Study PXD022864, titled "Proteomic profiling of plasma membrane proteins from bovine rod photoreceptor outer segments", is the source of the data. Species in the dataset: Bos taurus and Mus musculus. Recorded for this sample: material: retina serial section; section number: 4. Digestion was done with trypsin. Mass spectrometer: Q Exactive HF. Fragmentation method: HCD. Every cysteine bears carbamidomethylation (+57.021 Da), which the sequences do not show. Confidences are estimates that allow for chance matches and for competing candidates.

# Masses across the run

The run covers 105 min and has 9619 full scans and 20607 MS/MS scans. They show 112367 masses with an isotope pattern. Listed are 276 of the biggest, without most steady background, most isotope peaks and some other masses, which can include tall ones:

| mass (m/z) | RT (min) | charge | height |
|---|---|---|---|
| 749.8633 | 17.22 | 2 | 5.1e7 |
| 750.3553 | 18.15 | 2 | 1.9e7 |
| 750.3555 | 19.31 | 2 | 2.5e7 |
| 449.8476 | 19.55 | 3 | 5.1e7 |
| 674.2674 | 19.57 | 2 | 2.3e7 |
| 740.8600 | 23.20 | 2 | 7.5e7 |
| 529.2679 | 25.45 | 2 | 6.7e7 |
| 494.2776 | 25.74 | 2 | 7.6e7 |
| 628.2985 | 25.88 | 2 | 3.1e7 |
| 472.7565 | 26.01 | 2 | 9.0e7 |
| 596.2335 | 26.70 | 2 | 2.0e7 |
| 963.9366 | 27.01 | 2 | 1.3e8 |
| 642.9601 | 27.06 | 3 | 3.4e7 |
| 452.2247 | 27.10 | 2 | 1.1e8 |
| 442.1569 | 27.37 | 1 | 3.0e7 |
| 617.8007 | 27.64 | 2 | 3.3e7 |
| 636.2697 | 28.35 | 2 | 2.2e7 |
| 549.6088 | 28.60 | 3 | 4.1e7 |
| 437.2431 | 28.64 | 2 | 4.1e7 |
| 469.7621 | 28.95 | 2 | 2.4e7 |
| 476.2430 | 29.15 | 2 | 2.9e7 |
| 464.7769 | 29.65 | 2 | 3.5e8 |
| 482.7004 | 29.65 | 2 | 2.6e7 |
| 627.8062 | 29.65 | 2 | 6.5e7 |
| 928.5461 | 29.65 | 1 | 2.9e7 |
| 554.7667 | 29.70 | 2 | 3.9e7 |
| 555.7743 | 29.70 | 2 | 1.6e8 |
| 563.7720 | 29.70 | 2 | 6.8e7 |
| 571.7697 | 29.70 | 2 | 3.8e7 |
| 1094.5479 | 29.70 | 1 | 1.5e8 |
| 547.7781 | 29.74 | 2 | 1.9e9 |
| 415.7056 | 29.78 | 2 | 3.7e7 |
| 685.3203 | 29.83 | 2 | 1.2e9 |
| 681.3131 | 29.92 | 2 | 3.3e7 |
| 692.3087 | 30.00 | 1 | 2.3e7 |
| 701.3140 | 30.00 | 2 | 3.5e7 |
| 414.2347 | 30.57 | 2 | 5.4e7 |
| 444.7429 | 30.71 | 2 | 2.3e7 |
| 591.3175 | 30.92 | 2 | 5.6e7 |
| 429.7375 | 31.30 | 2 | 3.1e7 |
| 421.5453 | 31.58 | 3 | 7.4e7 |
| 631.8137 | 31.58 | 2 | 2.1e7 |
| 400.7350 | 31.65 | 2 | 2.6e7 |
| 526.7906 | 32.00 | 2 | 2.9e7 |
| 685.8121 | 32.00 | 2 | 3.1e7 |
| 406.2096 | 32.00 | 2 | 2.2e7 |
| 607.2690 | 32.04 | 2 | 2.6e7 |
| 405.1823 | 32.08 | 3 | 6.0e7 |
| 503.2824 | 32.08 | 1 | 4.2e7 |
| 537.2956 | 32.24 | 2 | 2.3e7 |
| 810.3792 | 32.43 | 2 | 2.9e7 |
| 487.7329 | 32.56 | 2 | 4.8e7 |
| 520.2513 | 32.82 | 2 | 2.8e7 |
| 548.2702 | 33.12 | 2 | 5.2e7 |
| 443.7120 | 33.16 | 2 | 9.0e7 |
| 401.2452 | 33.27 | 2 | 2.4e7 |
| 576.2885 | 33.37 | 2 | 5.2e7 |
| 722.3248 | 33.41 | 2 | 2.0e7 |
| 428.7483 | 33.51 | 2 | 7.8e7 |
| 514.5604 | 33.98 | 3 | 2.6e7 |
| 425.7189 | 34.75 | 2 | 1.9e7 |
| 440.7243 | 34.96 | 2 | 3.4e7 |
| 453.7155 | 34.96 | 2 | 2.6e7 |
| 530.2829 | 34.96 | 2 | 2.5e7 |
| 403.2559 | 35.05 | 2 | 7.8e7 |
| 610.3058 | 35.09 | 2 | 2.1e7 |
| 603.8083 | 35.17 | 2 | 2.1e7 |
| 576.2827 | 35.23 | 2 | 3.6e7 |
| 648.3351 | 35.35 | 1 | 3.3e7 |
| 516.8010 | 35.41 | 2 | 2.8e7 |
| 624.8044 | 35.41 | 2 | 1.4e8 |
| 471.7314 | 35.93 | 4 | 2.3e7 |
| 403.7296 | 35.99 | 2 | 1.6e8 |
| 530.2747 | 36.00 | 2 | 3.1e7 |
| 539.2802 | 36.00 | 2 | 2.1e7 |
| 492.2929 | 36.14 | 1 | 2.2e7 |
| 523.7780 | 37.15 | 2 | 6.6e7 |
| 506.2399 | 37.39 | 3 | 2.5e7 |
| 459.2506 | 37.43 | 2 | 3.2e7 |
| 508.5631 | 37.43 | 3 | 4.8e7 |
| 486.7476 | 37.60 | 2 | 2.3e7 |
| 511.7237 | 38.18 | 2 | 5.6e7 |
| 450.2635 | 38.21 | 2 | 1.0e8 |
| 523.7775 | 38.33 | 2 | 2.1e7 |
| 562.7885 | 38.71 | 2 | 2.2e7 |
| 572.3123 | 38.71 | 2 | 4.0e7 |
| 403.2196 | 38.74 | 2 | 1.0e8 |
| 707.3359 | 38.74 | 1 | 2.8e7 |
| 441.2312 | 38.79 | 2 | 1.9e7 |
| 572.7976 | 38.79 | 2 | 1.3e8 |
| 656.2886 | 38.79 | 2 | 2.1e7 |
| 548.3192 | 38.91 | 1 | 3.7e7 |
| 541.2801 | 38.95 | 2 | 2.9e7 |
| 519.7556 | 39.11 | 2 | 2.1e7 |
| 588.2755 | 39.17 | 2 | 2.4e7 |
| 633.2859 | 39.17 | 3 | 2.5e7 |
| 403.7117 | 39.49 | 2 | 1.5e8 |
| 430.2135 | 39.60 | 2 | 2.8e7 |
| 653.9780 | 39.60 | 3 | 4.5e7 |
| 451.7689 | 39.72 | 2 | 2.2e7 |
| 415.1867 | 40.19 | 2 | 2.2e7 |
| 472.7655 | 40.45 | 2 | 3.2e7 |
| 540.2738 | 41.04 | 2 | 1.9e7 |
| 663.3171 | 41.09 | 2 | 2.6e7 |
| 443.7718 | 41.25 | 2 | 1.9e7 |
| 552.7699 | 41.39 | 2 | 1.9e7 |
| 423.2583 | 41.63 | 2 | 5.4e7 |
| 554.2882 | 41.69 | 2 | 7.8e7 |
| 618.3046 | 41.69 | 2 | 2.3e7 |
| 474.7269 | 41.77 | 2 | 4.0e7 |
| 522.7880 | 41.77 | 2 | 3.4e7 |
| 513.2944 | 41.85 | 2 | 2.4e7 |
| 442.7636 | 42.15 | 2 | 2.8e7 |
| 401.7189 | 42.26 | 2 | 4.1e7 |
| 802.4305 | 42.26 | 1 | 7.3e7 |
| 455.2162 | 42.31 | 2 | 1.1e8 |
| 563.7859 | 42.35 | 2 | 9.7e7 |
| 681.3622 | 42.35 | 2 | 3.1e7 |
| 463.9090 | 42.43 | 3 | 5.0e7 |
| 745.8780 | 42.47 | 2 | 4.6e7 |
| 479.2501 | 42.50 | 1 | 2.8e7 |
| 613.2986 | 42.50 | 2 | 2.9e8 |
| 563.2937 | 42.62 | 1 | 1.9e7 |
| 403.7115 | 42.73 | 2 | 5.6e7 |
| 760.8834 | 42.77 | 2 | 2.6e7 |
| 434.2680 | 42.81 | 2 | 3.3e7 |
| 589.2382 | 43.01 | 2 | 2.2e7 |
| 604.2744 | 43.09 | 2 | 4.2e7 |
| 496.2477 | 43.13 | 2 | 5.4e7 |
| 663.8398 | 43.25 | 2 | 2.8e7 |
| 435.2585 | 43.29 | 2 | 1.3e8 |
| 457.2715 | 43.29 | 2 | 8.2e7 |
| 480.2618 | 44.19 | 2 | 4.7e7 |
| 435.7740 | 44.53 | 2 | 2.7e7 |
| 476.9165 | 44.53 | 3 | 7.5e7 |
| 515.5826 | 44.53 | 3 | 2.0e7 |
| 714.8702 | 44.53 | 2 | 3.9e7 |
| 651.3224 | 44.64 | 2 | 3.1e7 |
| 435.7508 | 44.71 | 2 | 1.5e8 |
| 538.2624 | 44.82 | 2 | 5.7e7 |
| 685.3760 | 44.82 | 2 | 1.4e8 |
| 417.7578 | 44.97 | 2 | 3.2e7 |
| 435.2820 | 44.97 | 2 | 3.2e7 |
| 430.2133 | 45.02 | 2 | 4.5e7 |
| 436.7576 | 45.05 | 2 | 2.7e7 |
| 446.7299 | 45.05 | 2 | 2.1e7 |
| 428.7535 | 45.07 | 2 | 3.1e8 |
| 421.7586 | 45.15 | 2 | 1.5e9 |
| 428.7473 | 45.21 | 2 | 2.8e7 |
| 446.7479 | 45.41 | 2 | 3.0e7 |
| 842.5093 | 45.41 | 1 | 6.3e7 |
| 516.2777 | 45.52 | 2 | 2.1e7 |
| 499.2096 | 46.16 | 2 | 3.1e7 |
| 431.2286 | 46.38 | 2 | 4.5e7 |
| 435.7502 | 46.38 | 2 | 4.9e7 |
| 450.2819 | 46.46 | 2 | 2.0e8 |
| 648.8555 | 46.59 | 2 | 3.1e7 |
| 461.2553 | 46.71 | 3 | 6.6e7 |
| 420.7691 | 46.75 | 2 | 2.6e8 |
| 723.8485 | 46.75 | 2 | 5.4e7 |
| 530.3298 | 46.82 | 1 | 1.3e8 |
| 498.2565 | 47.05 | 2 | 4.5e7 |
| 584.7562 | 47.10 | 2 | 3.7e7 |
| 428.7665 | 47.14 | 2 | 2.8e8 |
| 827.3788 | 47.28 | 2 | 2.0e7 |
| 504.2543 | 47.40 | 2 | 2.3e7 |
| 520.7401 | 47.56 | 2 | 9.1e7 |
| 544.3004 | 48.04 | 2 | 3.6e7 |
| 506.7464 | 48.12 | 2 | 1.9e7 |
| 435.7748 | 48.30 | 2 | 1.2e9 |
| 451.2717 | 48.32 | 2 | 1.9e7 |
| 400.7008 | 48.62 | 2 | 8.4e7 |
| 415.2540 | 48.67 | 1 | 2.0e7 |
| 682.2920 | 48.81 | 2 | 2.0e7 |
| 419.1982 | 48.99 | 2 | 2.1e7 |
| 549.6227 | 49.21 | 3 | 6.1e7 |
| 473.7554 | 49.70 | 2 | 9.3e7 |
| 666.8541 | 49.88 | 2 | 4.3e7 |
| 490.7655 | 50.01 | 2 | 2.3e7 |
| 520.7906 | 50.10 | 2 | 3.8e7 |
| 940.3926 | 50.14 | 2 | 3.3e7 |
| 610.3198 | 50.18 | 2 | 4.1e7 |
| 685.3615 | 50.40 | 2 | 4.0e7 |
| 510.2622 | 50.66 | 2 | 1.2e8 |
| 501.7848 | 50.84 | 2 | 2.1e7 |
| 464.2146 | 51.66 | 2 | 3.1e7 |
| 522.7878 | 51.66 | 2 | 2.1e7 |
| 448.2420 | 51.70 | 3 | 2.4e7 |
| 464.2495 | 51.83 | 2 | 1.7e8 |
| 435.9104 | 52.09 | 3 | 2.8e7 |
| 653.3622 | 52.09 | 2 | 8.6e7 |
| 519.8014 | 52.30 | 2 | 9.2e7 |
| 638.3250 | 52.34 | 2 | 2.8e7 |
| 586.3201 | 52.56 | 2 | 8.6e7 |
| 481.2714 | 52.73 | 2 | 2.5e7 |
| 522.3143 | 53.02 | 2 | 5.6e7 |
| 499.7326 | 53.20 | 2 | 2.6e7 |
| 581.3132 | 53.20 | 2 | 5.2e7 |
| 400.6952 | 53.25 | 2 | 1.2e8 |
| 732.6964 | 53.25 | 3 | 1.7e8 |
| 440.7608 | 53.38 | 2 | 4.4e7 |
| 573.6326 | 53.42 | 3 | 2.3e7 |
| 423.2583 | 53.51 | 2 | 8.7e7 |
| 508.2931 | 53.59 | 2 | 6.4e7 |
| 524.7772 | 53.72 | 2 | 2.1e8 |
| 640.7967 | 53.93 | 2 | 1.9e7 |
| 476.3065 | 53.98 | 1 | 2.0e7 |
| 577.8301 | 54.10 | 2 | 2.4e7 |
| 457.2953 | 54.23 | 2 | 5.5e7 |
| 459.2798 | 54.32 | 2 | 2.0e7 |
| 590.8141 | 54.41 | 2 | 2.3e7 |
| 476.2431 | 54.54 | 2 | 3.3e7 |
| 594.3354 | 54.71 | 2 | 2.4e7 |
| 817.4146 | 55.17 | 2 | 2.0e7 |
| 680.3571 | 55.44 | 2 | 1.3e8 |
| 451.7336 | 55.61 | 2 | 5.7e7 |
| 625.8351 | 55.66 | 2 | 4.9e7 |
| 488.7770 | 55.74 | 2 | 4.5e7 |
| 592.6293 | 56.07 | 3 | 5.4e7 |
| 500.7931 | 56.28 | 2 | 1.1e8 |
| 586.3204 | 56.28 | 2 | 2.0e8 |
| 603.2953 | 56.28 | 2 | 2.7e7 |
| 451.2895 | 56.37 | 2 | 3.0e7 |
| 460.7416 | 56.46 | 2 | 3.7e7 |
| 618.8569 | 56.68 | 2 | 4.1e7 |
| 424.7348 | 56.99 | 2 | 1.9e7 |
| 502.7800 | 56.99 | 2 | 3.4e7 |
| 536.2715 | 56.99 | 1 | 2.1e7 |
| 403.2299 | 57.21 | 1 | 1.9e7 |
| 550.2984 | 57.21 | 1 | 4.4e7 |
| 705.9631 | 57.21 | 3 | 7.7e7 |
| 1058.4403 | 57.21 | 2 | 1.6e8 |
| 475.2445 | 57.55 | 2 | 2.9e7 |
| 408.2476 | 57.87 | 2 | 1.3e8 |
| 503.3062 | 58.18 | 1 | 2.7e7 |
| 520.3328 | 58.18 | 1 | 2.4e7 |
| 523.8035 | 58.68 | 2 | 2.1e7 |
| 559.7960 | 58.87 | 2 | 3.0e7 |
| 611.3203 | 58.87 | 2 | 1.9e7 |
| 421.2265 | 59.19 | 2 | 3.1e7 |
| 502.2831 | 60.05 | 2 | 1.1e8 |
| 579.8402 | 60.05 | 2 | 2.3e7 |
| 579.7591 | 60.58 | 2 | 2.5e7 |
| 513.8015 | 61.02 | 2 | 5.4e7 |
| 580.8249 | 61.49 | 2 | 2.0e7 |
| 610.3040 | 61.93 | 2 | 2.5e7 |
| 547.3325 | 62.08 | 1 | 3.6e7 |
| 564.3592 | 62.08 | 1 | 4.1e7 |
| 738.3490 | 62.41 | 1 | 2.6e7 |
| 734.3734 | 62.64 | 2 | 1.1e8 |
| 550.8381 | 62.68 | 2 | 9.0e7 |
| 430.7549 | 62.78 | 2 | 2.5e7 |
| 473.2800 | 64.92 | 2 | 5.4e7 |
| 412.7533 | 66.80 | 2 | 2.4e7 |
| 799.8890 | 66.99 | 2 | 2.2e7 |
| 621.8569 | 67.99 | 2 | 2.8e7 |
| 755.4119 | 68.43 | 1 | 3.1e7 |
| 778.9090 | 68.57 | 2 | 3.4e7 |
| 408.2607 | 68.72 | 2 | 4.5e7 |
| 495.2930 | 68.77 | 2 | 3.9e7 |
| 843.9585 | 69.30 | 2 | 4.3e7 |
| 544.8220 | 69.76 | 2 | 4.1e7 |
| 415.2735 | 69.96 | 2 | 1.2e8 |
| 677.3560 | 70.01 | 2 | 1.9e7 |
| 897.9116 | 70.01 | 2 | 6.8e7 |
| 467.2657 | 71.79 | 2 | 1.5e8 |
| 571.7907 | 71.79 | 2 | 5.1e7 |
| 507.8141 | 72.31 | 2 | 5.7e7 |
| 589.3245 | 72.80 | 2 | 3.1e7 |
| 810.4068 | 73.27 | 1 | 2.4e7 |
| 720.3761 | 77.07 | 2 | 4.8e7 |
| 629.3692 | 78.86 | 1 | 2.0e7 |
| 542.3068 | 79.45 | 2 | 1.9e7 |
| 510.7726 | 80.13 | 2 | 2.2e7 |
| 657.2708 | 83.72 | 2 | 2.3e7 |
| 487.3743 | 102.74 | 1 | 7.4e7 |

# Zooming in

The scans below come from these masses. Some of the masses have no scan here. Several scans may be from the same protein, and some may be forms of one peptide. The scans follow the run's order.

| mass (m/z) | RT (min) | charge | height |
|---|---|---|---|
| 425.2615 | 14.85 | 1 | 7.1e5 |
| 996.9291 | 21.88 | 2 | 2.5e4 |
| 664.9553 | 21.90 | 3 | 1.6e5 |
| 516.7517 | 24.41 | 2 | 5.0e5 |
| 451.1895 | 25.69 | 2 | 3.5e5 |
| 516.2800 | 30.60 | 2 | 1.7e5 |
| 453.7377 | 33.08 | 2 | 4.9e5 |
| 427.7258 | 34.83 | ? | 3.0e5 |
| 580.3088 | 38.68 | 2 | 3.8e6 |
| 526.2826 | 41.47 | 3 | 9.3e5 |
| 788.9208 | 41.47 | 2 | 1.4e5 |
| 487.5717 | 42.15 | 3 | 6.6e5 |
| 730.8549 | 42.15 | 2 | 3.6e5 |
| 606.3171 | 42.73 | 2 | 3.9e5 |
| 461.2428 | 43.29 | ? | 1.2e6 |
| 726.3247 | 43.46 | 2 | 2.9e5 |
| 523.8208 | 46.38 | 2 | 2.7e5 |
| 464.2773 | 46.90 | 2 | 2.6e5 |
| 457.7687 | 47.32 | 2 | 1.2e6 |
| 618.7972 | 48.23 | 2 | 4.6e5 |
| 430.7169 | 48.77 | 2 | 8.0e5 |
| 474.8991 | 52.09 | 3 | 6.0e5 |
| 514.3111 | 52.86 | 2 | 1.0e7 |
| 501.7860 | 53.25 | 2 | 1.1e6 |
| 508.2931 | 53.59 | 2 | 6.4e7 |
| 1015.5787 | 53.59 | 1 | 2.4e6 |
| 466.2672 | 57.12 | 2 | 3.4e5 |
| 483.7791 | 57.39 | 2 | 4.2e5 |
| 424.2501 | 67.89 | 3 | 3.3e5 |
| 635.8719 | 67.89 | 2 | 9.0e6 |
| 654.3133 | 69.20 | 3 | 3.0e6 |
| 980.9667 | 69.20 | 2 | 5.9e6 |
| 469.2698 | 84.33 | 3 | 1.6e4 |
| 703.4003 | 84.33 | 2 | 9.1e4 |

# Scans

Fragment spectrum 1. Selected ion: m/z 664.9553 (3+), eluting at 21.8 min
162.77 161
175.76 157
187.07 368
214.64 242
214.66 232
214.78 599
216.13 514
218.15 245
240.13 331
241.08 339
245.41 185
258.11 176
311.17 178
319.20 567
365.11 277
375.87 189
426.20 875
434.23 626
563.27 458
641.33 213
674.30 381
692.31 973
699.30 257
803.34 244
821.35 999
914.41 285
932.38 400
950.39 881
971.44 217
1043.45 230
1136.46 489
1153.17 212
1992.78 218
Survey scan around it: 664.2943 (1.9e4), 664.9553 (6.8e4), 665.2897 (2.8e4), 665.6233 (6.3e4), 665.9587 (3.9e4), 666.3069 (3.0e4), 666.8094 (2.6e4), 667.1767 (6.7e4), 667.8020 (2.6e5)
Proposed sequence: SKPAAADSEGEEEEEDTAK, 99%
Peak identities: 218.15 [y2]; 319.20 [y3]; 434.23 [y4]; 563.27 [y5]; 692.31 [y6]; 821.35 [y7]; 950.39 [y8]; 1136.46 [y10]; 216.13 [b2]; 641.33 [b7]; 914.41 [b10]; 674.30 [y6-18]; 803.34 [y7-18]; 932.38 [y8-18]; 187.07 [int AD]; 240.13 [int PAA]; 258.11 [int AAD]; 311.17 [int PAAA]; 426.20 [int PAAAD]

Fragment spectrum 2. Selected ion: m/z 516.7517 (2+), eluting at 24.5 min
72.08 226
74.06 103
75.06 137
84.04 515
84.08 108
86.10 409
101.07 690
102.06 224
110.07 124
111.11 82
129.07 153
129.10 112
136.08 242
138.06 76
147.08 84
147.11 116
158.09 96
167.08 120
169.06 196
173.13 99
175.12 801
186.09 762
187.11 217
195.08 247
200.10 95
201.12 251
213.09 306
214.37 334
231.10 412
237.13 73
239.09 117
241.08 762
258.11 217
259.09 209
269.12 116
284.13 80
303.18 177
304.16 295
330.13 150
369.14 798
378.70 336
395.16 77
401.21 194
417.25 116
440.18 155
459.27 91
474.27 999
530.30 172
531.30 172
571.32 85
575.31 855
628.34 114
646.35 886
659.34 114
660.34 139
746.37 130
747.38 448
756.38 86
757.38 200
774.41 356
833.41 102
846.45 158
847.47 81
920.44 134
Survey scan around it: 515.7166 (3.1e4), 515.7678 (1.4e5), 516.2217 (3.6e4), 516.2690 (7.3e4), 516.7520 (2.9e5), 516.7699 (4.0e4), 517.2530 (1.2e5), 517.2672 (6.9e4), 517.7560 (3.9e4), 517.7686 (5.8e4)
Proposed sequence: EEQATGLER, 99%
Peak identities: 175.12 [y1]; 304.16 [y2]; 417.25 [y3]; 474.27 [y4]; 575.31 [y5]; 646.35 [y6]; 774.41 [y7]; 259.09 [b2]; 158.09 [y1-17]; 628.34 [y6-18]; 757.38 [y7-17]; 378.70 [y7-18^2+]; 241.08 [b2-18]; 369.14 [b3-18]; 440.18 [b4-18]; 102.06 [a1]; 231.10 [a2]; 200.10 [int QA]; 258.11 [int EQ]; 74.06 [Imm-T]; 84.04 [Imm-E-18]; 86.10 [Imm-L/I]; 101.07 [Imm-Q]

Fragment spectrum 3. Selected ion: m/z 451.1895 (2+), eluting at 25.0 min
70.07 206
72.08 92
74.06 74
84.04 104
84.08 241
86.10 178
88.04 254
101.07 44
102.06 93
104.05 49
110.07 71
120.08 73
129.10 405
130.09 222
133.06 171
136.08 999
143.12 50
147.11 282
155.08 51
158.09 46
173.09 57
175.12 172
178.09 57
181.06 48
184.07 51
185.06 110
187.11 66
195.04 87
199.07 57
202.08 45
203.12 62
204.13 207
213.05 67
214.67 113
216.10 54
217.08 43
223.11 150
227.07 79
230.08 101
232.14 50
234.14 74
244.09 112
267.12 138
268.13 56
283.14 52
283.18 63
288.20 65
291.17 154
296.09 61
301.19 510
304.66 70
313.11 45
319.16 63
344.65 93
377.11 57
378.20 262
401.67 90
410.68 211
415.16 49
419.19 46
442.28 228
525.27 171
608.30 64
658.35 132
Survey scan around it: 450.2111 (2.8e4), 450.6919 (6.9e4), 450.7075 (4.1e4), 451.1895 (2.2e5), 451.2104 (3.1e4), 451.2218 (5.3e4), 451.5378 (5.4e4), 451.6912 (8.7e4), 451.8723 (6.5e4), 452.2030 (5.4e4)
Proposed sequence: DNM(ox)FSGSK, 99%
Peak identities: 147.11 [y1]; 234.14 [y2]; 291.17 [y3]; 378.20 [y4]; 525.27 [y5]; 230.08 [b2]; 377.11 [b3]; 129.10 [y1-18]; 130.09 [y1-17]; 608.30 [y6-64]; 213.05 [b2-17]; 313.11 [b3-64]; 88.04 [a1]; 202.08 [a2]; 419.19 [precursor-64^2+]; 84.08 [Imm-K-17]; 104.05 [Imm-M]; 120.08 [Imm-F]

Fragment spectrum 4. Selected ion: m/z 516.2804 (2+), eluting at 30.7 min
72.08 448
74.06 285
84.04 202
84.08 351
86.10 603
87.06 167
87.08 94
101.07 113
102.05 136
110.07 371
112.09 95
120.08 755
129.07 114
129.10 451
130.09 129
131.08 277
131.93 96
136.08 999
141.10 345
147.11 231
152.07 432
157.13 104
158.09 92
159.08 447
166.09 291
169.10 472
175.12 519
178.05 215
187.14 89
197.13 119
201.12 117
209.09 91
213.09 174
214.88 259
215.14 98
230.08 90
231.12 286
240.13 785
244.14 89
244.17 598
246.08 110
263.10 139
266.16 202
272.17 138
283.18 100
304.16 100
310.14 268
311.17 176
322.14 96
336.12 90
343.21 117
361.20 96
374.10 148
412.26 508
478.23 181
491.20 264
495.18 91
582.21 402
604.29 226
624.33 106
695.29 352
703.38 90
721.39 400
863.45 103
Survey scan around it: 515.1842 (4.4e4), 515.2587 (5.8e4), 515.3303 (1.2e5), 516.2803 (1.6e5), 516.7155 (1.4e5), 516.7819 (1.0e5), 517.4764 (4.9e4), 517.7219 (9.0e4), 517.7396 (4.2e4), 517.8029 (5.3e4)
Proposed sequence: PAAAPPDPAPK, 99%
Peak identities: 147.11 [y1]; 244.17 [y2]; 412.26 [y4]; 721.39 [y7]; 361.20 [y7^2+]; 169.10 [b2]; 240.13 [b3]; 311.17 [b4]; 129.10 [y1-18]; 130.09 [y1-17]; 304.16 [y6-17^2+]; 703.38 [y7-18]; 141.10 [a2]; 283.18 [a4]; 310.14 [int PPD]; 478.23 [int PPDPA]; 84.08 [Imm-K-17]

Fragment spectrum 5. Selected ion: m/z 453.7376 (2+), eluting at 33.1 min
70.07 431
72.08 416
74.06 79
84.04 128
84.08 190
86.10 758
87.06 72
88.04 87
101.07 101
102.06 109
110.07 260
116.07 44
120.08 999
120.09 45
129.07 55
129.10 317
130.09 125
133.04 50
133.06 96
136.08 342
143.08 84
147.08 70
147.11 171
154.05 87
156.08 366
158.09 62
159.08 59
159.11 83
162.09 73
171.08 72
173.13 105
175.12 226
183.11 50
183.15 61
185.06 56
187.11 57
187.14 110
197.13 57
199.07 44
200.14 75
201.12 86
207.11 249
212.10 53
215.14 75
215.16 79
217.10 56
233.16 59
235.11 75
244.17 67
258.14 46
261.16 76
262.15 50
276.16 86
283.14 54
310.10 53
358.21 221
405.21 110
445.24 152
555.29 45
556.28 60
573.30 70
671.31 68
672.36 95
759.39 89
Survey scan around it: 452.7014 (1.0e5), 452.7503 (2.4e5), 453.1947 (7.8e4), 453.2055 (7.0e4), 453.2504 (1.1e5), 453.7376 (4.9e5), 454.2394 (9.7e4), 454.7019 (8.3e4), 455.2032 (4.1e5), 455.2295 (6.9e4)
Proposed sequence: FSVQSPNK, 99%
Peak identities: 147.11 [y1]; 261.16 [y2]; 358.21 [y3]; 445.24 [y4]; 573.30 [y5]; 672.36 [y6]; 759.39 [y7]; 235.11 [b2]; 129.10 [y1-18]; 130.09 [y1-17]; 555.29 [y5-18]; 556.28 [y5-17]; 217.10 [b2-18]; 207.11 [a2]; 70.07 [Imm-P]; 72.08 [Imm-V]; 84.04 [Imm-Q-17]; 84.08 [Imm-K-17]; 87.06 [Imm-N]; 101.07 [Imm-Q]; 120.08 [Imm-F]

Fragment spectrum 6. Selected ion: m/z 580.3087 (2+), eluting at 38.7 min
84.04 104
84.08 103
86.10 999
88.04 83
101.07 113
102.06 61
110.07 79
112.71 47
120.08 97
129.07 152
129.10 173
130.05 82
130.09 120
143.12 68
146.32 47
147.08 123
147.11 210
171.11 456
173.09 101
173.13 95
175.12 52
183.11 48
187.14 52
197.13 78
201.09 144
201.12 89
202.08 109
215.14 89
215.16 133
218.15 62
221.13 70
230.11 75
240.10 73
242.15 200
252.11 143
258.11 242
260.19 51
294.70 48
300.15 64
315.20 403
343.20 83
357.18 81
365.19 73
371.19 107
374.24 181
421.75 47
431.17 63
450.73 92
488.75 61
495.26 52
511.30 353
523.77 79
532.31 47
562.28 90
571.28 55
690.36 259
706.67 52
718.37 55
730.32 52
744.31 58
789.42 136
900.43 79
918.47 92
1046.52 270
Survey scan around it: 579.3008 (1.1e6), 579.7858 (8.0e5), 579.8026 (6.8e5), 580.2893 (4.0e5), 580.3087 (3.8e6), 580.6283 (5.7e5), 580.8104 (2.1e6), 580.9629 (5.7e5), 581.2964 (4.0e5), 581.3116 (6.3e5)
Proposed sequence: IGAEVYH(ox)NLK, 50%; anything else, 50%
Peak identities: 147.11 [y1]; 260.19 [y2]; 374.24 [y3]; 690.36 [y5]; 789.42 [y6]; 918.47 [y7]; 495.26 [y8^2+]; 1046.52 [y9]; 523.77 [y9^2+]; 171.11 [b2]; 242.15 [b3]; 371.19 [b4]; 900.43 [b8]; 129.10 [y1-18]; 130.09 [y1-17]; 450.73 [y7-18^2+]; 143.12 [a2]; 343.20 [a4]; 101.07 [int GA-28]; 129.07 [int GA]; 173.09 [int AE-28]; 201.09 [int AE]; 240.10 [int GAE-18]; 258.11 [int GAE]; 300.15 [int AEV]; 357.18 [int GAEV]; 431.17 [int YH(ox)N]; 84.04 [Imm-E-18]; 84.08 [Imm-K-17]; 86.10 [Imm-L/I]; 102.06 [Imm-E]; 110.07 [Imm-H]

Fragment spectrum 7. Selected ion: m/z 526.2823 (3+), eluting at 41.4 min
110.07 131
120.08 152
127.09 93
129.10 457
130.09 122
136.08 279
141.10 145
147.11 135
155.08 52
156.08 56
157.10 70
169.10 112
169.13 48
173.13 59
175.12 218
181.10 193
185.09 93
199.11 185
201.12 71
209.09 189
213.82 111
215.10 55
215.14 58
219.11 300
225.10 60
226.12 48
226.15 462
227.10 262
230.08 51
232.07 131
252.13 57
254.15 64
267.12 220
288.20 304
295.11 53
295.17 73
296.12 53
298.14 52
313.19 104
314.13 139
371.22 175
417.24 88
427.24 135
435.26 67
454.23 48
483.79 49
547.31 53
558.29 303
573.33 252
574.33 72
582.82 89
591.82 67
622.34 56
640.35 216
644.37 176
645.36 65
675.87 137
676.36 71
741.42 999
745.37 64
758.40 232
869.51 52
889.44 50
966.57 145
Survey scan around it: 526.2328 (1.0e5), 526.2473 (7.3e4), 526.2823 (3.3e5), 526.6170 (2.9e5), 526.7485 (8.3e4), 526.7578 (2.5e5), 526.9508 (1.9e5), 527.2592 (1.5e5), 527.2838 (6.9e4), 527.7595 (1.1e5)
Proposed sequence: EPAPESPKPAGVEIR, 99%
Peak identities: 175.12 [y1]; 288.20 [y2]; 417.24 [y3]; 573.33 [y5]; 644.37 [y6]; 741.42 [y7]; 371.22 [y7^2+]; 869.51 [y8]; 435.26 [y8^2+]; 966.57 [y9]; 483.79 [y9^2+]; 591.82 [y11^2+]; 640.35 [y12^2+]; 427.24 [y12^3+]; 675.87 [y13^2+]; 227.10 [b2]; 298.14 [b3]; 582.82 [y11-18^2+]; 209.09 [b2-18]; 199.11 [a2]; 129.10 [int GV-28]; 141.10 [int PA-28]; 157.10 [int GV]; 169.10 [int PA]; 185.09 [int SP]; 226.12 [int PAG]; 226.15 [int PK]; 296.12 [int PES-18]; 313.19 [int SPK]; 314.13 [int PES]; 454.23 [int PAGVE]

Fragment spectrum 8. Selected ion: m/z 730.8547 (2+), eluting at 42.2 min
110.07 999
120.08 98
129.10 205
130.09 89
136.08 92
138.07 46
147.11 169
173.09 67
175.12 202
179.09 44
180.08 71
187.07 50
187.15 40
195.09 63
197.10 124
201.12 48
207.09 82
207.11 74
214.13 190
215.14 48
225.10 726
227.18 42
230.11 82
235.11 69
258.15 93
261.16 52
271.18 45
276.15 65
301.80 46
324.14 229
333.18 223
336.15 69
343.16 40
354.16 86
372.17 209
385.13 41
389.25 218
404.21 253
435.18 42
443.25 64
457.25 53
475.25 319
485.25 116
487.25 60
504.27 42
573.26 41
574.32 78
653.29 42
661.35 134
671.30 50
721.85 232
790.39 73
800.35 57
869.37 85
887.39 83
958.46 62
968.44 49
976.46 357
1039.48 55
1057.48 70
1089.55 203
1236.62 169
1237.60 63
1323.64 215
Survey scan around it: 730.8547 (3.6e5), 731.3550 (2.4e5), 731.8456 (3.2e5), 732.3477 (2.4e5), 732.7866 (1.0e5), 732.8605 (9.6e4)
Proposed sequence: HSFIGEESVAAGEK, 99%
Peak identities: 147.11 [y1]; 276.15 [y2]; 333.18 [y3]; 404.21 [y4]; 475.25 [y5]; 574.32 [y6]; 661.35 [y7]; 790.39 [y8]; 976.46 [y10]; 1089.55 [y11]; 1236.62 [y12]; 1323.64 [y13]; 225.10 [b2]; 372.17 [b3]; 485.25 [b4]; 800.35 [b7]; 887.39 [b8]; 1057.48 [b10]; 129.10 [y1-18]; 130.09 [y1-17]; 258.15 [y2-18]; 958.46 [y10-18]; 207.09 [b2-18]; 354.16 [b3-18]; 653.29 [b6-18]; 869.37 [b8-18]; 968.44 [b9-18]; 1039.48 [b10-18]; 197.10 [a2]; 721.85 [precursor-18^2+]; 187.07 [int GE]; 207.11 [int SF-28]; 235.11 [int SF]; 261.16 [int FI]; 110.07 [Imm-H]; 120.08 [Imm-F]

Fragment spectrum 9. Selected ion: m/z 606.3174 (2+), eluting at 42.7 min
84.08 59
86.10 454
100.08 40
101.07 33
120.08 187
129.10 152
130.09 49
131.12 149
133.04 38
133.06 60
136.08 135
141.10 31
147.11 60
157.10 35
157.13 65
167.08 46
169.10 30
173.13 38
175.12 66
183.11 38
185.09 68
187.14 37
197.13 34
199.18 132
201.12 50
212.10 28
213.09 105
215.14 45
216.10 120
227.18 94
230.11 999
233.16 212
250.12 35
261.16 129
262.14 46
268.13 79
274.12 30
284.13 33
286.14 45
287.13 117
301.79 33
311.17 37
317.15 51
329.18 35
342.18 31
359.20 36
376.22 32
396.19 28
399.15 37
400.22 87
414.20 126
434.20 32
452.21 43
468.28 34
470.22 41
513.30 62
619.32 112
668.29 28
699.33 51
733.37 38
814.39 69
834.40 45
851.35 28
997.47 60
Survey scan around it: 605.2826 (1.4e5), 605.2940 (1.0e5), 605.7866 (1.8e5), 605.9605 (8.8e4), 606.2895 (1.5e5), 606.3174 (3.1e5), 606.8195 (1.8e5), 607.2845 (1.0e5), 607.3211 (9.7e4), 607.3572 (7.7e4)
Proposed sequence: ILSQAPSTPSPN, 99%
Peak identities: 133.06 [y1]; 230.11 [y2]; 317.15 [y3]; 414.20 [y4]; 699.33 [y7]; 227.18 [b2]; 513.30 [b5]; 212.10 [y2-18]; 213.09 [y2-17]; 396.19 [y4-18]; 199.18 [a2]; 141.10 [int AP-28]; 157.10 [int PS-28]; 167.08 [int PS-18]; 169.10 [int AP]; 173.13 [int LS-28]; 183.11 [int LS-18]; 185.09 [int PS]; 201.12 [int LS]; 216.10 [int SQ]; 268.13 [int PST-18]; 286.14 [int PST]; 287.13 [int SQA]; 311.17 [int LSQ-18]; 329.18 [int LSQ]; 400.22 [int LSQA]; 86.10 [Imm-L/I]; 101.07 [Imm-Q]

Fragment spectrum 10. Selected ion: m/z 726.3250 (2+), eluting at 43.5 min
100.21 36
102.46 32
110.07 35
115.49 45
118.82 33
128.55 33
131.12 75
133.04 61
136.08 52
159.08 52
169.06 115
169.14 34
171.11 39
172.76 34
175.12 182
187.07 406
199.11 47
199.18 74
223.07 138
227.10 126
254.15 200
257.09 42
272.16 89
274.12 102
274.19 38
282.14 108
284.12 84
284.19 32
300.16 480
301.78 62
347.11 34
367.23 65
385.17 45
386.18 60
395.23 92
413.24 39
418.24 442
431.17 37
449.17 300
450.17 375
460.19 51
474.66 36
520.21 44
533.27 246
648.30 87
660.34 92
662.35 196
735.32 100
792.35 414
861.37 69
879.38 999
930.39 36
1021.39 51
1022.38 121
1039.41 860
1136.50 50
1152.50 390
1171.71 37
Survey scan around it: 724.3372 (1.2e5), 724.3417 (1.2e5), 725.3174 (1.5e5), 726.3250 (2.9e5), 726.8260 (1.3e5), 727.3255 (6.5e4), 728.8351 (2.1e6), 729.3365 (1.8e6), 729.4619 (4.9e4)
Proposed sequence: EGILCSGSDDGSVR, 99%
Peak identities: 175.12 [y1]; 274.19 [y2]; 418.24 [y4]; 533.27 [y5]; 648.30 [y6]; 735.32 [y7]; 792.35 [y8]; 879.38 [y9]; 1039.41 [y10]; 520.21 [y10^2+]; 1152.50 [y11]; 187.07 [b2]; 300.16 [b3]; 413.24 [b4]; 861.37 [y9-18]; 1021.39 [y10-18]; 1022.38 [y10-17]; 169.06 [b2-18]; 282.14 [b3-18]; 395.23 [b4-18]; 159.08 [a2]; 272.16 [a3]; 171.11 [int GI]; 274.12 [int LC]; 133.04 [Imm-C(cam)]

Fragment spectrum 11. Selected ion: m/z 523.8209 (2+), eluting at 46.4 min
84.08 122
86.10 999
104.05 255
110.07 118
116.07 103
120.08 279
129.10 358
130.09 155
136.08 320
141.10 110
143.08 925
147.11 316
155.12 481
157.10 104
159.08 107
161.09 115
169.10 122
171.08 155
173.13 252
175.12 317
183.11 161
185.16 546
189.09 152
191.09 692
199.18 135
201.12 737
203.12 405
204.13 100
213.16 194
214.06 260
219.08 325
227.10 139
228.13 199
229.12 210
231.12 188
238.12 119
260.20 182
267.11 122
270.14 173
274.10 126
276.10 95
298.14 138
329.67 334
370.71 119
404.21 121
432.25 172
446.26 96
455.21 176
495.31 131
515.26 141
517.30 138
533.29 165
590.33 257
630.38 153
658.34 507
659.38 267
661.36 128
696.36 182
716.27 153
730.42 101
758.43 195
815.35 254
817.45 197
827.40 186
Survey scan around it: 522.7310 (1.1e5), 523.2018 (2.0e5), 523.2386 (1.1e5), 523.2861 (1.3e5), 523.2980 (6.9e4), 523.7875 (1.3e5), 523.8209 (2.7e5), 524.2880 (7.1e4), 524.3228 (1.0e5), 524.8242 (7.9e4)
Proposed sequence: none found

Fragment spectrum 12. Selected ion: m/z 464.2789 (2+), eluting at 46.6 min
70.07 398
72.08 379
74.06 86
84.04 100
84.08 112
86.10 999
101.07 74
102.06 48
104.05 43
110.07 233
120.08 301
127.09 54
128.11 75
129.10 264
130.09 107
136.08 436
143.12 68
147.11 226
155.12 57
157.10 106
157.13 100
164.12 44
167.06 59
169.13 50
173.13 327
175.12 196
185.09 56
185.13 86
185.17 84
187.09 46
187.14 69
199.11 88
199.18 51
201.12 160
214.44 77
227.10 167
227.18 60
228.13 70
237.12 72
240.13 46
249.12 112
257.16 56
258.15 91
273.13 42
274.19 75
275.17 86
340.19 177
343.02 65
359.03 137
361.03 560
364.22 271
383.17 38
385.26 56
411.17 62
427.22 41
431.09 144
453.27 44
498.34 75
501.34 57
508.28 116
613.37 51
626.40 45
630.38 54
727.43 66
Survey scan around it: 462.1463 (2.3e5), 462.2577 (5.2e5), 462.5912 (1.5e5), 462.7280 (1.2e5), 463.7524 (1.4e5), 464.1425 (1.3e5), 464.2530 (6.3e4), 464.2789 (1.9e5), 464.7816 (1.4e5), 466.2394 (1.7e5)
Proposed sequence: LSPELIQK, 98%
Peak identities: 147.11 [y1]; 275.17 [y2]; 501.34 [y4]; 630.38 [y5]; 727.43 [y6]; 364.22 [y6^2+]; 201.12 [b2]; 427.22 [b4]; 129.10 [y1-18]; 130.09 [y1-17]; 257.16 [y2-18]; 258.15 [y2-17]; 173.13 [a2]; 340.19 [int PEL]; 453.27 [int PELI]; 70.07 [Imm-P]; 84.04 [Imm-E-18]; 84.08 [Imm-K-17]; 86.10 [Imm-L/I]; 101.07 [Imm-Q]; 102.06 [Imm-E]

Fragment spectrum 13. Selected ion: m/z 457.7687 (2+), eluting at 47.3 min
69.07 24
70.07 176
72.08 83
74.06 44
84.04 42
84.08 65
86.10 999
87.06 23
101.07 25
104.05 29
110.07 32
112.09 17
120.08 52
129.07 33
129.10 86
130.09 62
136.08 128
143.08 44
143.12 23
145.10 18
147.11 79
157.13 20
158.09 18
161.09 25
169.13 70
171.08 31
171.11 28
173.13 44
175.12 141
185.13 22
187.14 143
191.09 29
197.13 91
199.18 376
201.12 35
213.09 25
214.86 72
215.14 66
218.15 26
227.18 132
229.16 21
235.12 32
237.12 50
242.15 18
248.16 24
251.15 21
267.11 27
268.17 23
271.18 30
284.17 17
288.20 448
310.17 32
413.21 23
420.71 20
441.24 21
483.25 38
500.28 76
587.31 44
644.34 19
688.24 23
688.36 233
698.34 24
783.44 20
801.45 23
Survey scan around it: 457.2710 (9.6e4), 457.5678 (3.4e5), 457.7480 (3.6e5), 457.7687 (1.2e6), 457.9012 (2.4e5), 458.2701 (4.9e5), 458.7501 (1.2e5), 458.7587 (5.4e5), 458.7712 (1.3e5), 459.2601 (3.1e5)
Proposed sequence: ILTSPDLR, 99%
Peak identities: 175.12 [y1]; 288.20 [y2]; 500.28 [y4]; 587.31 [y5]; 688.36 [y6]; 801.45 [y7]; 227.18 [b2]; 158.09 [y1-17]; 271.18 [y2-17]; 483.25 [y4-17]; 783.44 [y7-18]; 199.18 [a2]; 187.14 [int LT-28]; 197.13 [int LT-18]; 213.09 [int PD]; 215.14 [int LT]; 413.21 [int SPDL]; 70.07 [Imm-P]; 74.06 [Imm-T]; 86.10 [Imm-L/I]; 112.09 [Imm-R-17]

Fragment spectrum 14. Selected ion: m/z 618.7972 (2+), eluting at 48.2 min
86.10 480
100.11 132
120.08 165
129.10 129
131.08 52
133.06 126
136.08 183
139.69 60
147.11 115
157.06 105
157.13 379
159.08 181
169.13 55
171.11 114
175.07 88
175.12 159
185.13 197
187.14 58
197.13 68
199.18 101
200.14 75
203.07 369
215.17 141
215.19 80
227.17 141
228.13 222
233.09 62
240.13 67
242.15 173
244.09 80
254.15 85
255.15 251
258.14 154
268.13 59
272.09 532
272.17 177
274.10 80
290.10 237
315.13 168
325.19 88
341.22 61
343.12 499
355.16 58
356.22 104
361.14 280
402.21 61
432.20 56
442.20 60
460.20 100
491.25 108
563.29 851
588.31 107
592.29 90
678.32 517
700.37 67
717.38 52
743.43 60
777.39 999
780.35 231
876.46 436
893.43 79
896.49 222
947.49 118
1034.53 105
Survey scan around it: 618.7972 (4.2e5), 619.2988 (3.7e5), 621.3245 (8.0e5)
Proposed sequence: SDSAVVDGSFPR, 99%
Peak identities: 175.12 [y1]; 272.17 [y2]; 563.29 [y5]; 678.32 [y6]; 777.39 [y7]; 876.46 [y8]; 947.49 [y9]; 1034.53 [y10]; 203.07 [b2]; 290.10 [b3]; 361.14 [b4]; 460.20 [b5]; 255.15 [y2-17]; 402.21 [y3-17]; 272.09 [b3-18]; 343.12 [b4-18]; 442.20 [b5-18]; 175.07 [a2]; 131.08 [int SA-28]; 159.08 [int SA]; 171.11 [int AV]; 240.13 [int SAV-18]; 258.14 [int SAV]; 274.10 [int DSA]; 120.08 [Imm-F]

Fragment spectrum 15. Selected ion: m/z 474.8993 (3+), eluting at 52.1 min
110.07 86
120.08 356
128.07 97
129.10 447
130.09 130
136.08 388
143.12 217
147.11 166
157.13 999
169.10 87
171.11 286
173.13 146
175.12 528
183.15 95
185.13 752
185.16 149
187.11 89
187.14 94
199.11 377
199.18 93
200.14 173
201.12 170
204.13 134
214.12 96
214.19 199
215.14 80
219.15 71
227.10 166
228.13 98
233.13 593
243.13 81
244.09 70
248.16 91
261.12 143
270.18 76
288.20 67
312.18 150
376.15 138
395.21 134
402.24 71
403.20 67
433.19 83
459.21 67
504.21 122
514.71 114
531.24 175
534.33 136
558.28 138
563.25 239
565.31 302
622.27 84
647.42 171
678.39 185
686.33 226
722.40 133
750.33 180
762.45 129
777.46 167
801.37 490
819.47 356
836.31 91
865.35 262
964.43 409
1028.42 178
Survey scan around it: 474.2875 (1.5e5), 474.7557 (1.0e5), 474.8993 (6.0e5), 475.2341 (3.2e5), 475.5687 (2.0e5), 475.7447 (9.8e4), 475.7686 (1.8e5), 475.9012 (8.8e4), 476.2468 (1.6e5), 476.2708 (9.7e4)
Proposed sequence: ALLPYDQYM(ox)HR, 99%
Peak identities: 175.12 [y1]; 312.18 [y2]; 459.21 [y3]; 622.27 [y4]; 750.33 [y5]; 865.35 [y6]; 433.19 [y6^2+]; 1028.42 [y7]; 514.71 [y7^2+]; 563.25 [y8^2+]; 185.13 [b2]; 395.21 [y3-64]; 558.28 [y4-64]; 686.33 [y5-64]; 801.37 [y6-64]; 964.43 [y7-64]; 531.24 [y8-64^2+]; 157.13 [a2]; 376.15 [int PYD]; 504.21 [int PYDQ]; 110.07 [Imm-H]; 136.08 [Imm-Y]

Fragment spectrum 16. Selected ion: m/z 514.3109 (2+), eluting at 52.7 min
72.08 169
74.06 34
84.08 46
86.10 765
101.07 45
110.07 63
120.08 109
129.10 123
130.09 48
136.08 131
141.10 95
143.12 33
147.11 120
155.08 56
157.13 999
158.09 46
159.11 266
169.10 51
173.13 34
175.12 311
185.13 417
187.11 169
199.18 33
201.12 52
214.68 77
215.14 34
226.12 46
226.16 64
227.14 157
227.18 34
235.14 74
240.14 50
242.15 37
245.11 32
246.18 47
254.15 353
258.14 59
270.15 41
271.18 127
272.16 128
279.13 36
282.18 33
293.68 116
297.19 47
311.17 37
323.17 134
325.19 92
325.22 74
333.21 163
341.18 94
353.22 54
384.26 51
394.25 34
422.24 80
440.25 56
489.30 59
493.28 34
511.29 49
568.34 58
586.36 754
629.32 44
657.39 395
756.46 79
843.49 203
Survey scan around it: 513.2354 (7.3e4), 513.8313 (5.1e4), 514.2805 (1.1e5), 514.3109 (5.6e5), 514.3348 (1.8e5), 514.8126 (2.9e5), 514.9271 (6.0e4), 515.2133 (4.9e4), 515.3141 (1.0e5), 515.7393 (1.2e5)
Proposed sequence: ALSVAPGVSVK, 99%
Peak identities: 147.11 [y1]; 246.18 [y2]; 333.21 [y3]; 489.30 [y5]; 586.36 [y6]; 293.68 [y6^2+]; 657.39 [y7]; 756.46 [y8]; 843.49 [y9]; 185.13 [b2]; 272.16 [b3]; 129.10 [y1-18]; 130.09 [y1-17]; 568.34 [y6-18]; 254.15 [b3-18]; 353.22 [b4-18]; 157.13 [a2]; 141.10 [int AP-28]; 155.08 [int PG]; 159.11 [int SV-28]; 169.10 [int AP]; 173.13 [int LS-28]; 187.11 [int SV]; 201.12 [int LS]; 226.12 [int APG]; 240.14 [int SVA-18]; 258.14 [int SVA]; 325.19 [int VAPG]; 341.18 [int PGVS]; 440.25 [int PGVSV]; 72.08 [Imm-V]; 84.08 [Imm-K-17]; 86.10 [Imm-L/I]

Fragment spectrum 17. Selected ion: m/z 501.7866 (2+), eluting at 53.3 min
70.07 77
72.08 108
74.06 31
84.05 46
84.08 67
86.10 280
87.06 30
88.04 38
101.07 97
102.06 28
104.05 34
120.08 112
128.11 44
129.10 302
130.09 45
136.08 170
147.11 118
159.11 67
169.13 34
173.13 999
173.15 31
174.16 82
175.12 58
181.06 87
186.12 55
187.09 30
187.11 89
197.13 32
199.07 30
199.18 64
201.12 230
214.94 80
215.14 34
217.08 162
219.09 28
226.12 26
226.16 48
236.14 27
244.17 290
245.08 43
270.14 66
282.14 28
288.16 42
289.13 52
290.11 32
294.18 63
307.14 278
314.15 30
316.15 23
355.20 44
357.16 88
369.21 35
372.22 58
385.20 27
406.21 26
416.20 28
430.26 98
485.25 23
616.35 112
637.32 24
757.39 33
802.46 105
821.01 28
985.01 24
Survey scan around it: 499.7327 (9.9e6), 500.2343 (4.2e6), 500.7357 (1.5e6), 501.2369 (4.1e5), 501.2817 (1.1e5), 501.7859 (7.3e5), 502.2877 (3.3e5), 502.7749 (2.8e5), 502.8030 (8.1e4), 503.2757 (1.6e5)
Proposed sequence: TVSVLPVCK, 99%
Peak identities: 147.11 [y1]; 307.14 [y2]; 406.21 [y3]; 616.35 [y5]; 802.46 [y7]; 201.12 [b2]; 288.16 [b3]; 129.10 [y1-18]; 130.09 [y1-17]; 289.13 [y2-18]; 290.11 [y2-17]; 485.25 [y4-18]; 270.14 [b3-18]; 369.21 [b4-18]; 74.06 [a1]; 173.13 [a2]; 159.11 [int VS-28]; 169.13 [int PV-28]; 187.11 [int VS]; 197.13 [int PV]; 357.16 [int PVC]; 70.07 [Imm-P]; 72.08 [Imm-V]; 84.08 [Imm-K-17]; 86.10 [Imm-L/I]

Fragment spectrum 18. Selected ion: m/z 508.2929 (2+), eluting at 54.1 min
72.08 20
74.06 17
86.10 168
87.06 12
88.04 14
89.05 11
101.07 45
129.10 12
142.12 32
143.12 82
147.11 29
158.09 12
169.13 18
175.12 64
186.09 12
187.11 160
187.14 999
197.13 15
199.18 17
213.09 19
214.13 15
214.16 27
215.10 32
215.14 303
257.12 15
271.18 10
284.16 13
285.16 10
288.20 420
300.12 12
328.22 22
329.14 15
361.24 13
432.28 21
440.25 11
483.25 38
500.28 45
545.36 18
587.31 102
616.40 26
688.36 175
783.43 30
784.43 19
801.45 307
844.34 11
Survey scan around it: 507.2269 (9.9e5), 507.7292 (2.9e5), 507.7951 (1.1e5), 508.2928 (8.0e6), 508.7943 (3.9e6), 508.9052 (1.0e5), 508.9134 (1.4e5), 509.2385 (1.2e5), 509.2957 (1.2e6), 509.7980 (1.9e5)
Against scan 13, the neutral mass is about 101.05 Da heavier. Shared peaks include scan 13's y1, y2, y4, y5, y6 and y7. Shifted by that mass: scan 13's b2 to 328.22 (b3 here).
Proposed sequence: TILTSPDLR, 99%
Peak identities: 175.12 [y1]; 288.20 [y2]; 500.28 [y4]; 587.31 [y5]; 688.36 [y6]; 801.45 [y7]; 215.14 [b2]; 328.22 [b3]; 158.09 [y1-17]; 271.18 [y2-17]; 483.25 [y4-17]; 285.16 [y5-18^2+]; 783.43 [y7-18]; 784.43 [y7-17]; 197.13 [b2-18]; 74.06 [a1]; 187.14 [a2]; 213.09 [int PD]; 300.12 [int SPD]; 86.10 [Imm-L/I]; 88.04 [Imm-D]

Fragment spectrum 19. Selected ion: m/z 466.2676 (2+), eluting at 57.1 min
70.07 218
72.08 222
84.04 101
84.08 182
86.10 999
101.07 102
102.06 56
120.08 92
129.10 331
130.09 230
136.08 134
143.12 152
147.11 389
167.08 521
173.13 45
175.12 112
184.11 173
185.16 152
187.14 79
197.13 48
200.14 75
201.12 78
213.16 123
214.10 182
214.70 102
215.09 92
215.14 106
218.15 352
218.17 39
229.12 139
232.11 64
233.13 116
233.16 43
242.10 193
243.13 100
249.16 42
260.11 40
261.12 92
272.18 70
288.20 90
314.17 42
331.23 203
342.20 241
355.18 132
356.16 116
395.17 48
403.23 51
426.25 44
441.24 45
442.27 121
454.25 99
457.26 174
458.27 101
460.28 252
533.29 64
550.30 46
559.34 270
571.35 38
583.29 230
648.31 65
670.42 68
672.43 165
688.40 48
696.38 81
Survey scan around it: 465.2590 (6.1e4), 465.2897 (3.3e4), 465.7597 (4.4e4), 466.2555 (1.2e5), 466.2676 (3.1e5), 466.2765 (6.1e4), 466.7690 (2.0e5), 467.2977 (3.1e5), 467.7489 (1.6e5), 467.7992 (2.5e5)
Proposed sequence: QMLVELAK, 99%
Peak identities: 147.11 [y1]; 218.15 [y2]; 331.23 [y3]; 460.28 [y4]; 559.34 [y5]; 672.43 [y6]; 260.11 [b2]; 129.10 [y1-18]; 130.09 [y1-17]; 200.14 [y2-18]; 201.12 [y2-17]; 442.27 [y4-18]; 242.10 [b2-18]; 355.18 [b3-18]; 356.16 [b3-17]; 454.25 [b4-18]; 583.29 [b5-18]; 696.38 [b6-18]; 101.07 [a1]; 232.11 [a2]; 457.26 [precursor-18^2+]; 185.16 [int LV-28]; 213.16 [int LV]; 215.14 [int EL-28]; 229.12 [int VE]; 243.13 [int EL]; 314.17 [int ELA]; 342.20 [int LVE]; 72.08 [Imm-V]; 84.04 [Imm-E-18]; 84.08 [Imm-K-17]; 86.10 [Imm-L/I]; 102.06 [Imm-E]

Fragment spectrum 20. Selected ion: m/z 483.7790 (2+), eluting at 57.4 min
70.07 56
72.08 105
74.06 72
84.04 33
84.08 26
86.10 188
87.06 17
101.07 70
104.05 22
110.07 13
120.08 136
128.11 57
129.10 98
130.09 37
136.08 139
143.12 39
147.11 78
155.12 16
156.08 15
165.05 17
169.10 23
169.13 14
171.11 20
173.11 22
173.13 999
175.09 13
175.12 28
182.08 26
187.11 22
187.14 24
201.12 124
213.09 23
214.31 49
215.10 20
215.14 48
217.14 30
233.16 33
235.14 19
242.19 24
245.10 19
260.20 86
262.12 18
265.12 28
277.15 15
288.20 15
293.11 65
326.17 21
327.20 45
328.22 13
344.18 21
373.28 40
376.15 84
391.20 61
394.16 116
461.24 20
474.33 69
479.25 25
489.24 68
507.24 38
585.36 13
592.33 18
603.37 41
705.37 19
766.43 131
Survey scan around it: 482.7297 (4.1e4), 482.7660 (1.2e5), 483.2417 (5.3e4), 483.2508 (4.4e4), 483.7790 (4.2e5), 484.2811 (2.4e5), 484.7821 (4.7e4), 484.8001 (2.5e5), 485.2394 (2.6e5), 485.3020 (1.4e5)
Proposed sequence: TVYETLLK, 99%
Peak identities: 147.11 [y1]; 260.20 [y2]; 373.28 [y3]; 474.33 [y4]; 603.37 [y5]; 766.43 [y6]; 201.12 [b2]; 129.10 [y1-18]; 130.09 [y1-17]; 242.19 [y2-18]; 585.36 [y5-18]; 74.06 [a1]; 173.13 [a2]; 187.14 [int TL-28]; 215.14 [int TL]; 265.12 [int YE-28]; 293.11 [int YE]; 326.17 [int ETL-18]; 328.22 [int TLL]; 344.18 [int ETL]; 376.15 [int YET-18]; 394.16 [int YET]; 507.24 [int YETL]; 72.08 [Imm-V]; 84.04 [Imm-E-18]; 84.08 [Imm-K-17]; 86.10 [Imm-L/I]; 136.08 [Imm-Y]

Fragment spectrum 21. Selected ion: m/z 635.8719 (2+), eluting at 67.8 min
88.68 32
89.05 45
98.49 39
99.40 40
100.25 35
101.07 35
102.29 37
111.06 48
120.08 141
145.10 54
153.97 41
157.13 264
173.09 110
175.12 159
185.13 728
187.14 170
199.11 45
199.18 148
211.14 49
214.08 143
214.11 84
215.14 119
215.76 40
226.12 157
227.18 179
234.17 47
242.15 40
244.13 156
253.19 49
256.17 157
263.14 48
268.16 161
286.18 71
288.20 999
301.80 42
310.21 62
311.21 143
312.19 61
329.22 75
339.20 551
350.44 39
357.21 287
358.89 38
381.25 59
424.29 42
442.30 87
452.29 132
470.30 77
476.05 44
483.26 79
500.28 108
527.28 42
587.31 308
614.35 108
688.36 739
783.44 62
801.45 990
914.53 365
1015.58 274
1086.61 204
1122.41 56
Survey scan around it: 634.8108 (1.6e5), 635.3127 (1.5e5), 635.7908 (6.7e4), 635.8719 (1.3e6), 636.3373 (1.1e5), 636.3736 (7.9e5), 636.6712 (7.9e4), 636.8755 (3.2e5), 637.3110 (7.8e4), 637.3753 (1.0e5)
Relative to scan 18, this peptide measures about 255.16 Da heavier. Recurring here: that scan's y1, y2, y4, y5, y6 and y7. Shifted by that mass: scan 18's b2 to 470.30 (b5 here).
Proposed sequence: IAATILTSPDLR, 99%
Peak identities: 175.12 [y1]; 288.20 [y2]; 500.28 [y4]; 587.31 [y5]; 688.36 [y6]; 801.45 [y7]; 914.53 [y8]; 1015.58 [y9]; 1086.61 [y10]; 185.13 [b2]; 256.17 [b3]; 357.21 [b4]; 470.30 [b5]; 483.26 [y4-17]; 783.44 [y7-18]; 339.20 [b4-18]; 452.29 [b5-18]; 157.13 [a2]; 329.22 [a4]; 442.30 [a5]; 145.10 [int AT-28]; 173.09 [int AT]; 187.14 [int TI-28]; 199.18 [int IL-28]; 215.14 [int TI]; 226.12 [int AAT-18]; 227.18 [int IL]; 244.13 [int AAT]; 268.16 [int ATI-18]; 286.18 [int ATI]

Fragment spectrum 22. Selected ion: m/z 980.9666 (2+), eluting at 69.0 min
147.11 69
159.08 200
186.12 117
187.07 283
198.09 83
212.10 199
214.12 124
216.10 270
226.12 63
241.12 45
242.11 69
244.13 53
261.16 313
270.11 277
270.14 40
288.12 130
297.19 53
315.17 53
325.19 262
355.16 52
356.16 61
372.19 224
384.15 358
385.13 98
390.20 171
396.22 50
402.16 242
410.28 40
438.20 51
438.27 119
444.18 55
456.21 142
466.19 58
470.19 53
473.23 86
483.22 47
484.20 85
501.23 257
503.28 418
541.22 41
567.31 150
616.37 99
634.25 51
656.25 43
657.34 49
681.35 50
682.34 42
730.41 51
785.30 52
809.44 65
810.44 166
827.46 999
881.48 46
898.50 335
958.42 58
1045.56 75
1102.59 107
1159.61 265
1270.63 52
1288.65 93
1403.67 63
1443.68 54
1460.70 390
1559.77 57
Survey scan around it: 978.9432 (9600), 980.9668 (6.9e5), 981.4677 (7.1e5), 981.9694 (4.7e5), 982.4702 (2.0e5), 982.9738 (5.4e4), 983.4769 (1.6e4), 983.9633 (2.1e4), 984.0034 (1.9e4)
Proposed sequence: DATNVGDEGGFAPNILENK, 99%
Peak identities: 147.11 [y1]; 261.16 [y2]; 390.20 [y3]; 503.28 [y4]; 616.37 [y5]; 730.41 [y6]; 827.46 [y7]; 898.50 [y8]; 1045.56 [y9]; 1102.59 [y10]; 1159.61 [y11]; 1288.65 [y12]; 1403.67 [y13]; 1460.70 [y14]; 1559.77 [y15]; 187.07 [b2]; 288.12 [b3]; 402.16 [b4]; 501.23 [b5]; 244.13 [y2-17]; 372.19 [y3-18]; 809.44 [y7-18]; 810.44 [y7-17]; 881.48 [y8-17]; 1270.63 [y12-18]; 1443.68 [y14-17]; 270.11 [b3-18]; 384.15 [b4-18]; 385.13 [b4-17]; 483.22 [b5-18]; 484.20 [b5-17]; 541.22 [b6-17]; 656.25 [b7-17]; 159.08 [a2]; 473.23 [a5]; 186.12 [int NV-28]; 198.09 [int TN-18]; 212.10 [int PN]; 214.12 [int NV]; 216.10 [int TN]; 315.17 [int TNV]; 325.19 [int PNI]; 396.22 [int APNI]; 438.27 [int PNIL]; 567.31 [int PNILE]; 681.35 [int PNILEN]

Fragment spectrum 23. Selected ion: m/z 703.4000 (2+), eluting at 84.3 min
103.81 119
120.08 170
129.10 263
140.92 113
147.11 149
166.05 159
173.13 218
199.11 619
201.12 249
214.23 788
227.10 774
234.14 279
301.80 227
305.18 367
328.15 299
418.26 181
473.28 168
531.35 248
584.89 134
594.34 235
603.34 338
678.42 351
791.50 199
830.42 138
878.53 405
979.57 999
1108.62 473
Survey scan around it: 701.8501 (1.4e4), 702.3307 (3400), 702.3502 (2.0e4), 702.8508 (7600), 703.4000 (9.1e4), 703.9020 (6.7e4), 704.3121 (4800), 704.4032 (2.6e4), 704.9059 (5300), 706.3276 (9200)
Proposed sequence: LSPETSLFIIASK, 99%
Peak identities: 147.11 [y1]; 234.14 [y2]; 305.18 [y3]; 418.26 [y4]; 531.35 [y5]; 678.42 [y6]; 791.50 [y7]; 878.53 [y8]; 979.57 [y9]; 1108.62 [y10]; 603.34 [y11^2+]; 201.12 [b2]; 129.10 [y1-18]; 594.34 [y11-18^2+]; 173.13 [a2]; 199.11 [int PE-28]; 227.10 [int PE]; 328.15 [int PET]; 120.08 [Imm-F]

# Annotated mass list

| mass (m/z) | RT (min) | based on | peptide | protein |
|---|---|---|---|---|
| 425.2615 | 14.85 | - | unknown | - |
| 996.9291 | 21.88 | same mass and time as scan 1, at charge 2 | SKPAAADSEGEEEEEDTAK | Abcf1 |
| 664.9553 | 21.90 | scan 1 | SKPAAADSEGEEEEEDTAK | Abcf1 |
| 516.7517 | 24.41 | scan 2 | EEQATGLER | Cox5b |
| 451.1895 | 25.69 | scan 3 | DNM(ox)FSGSK | Gpi |
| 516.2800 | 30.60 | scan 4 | PAAAPPDPAPK | Ybx3 |
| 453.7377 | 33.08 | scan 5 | FSVQSPNK | Wdr17 |
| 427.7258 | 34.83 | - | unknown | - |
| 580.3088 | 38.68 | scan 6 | IGAEVYH(ox)NLK (uncertain) | Eno1, if the peptide is right |
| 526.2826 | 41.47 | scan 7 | EPAPESPKPAGVEIR | Dpysl3 |
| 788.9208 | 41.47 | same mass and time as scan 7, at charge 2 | EPAPESPKPAGVEIR | Dpysl3 |
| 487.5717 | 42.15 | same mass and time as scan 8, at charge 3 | HSFIGEESVAAGEK | Impa1 |
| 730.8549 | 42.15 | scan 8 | HSFIGEESVAAGEK | Impa1 |
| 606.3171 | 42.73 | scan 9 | ILSQAPSTPSPN | Cdh2 |
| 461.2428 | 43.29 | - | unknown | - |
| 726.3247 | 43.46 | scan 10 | EGILCSGSDDGSVR | Wdr17 |
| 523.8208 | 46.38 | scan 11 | unknown | - |
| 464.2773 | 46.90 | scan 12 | LSPELIQK | Npepps |
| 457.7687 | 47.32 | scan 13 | ILTSPDLR | Got2 |
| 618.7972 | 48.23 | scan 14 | SDSAVVDGSFPR | Nhlrc2 |
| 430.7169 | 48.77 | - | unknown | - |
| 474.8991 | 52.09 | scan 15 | ALLPYDQYM(ox)HR | Gpi |
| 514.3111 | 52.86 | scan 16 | ALSVAPGVSVK | Wdr17 |
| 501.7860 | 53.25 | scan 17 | TVSVLPVCK | Nhlrc2 |
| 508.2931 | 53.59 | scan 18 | TILTSPDLR | Got2 |
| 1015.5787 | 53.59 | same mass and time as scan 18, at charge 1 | TILTSPDLR | Got2 |
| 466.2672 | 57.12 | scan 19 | QMLVELAK | Gpi |
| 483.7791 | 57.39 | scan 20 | TVYETLLK | Wdr17 |
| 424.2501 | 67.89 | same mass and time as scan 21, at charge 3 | IAATILTSPDLR | Got2 |
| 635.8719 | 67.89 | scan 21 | IAATILTSPDLR | Got2 |
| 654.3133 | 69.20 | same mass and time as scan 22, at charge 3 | DATNVGDEGGFAPNILENK | Eno1 |
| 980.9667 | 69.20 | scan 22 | DATNVGDEGGFAPNILENK | Eno1 |
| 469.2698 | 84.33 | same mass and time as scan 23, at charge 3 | LSPETSLFIIASK | Gpi |
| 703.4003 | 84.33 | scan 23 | LSPETSLFIIASK | Gpi |

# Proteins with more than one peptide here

- Scans 3, 15, 19 and 23: 4 peptides of Glucose-6-phosphate isomerase (Gpi, P06745). These scans cover residues 66-73, 82-89, 199-211 and 337-347 of its 558 residues.
- Scans 5, 10, 16 and 20: 4 peptides of WD repeat domain 17 (Wdr17, E9Q271). These scans cover residues 329-336, 579-592, 848-858 and 1238-1245 of its 1322 residues.
- Scans 13, 18 and 21: 3 peptides of Aspartate aminotransferase, mitochondrial (Got2, P05202). These scans cover residues 326-337 of its 430 residues.
- Scans 14 and 17: 2 peptides of NHL repeat-containing protein 2 (Nhlrc2, Q8BZW8). These scans cover residues 564-584 of its 725 residues.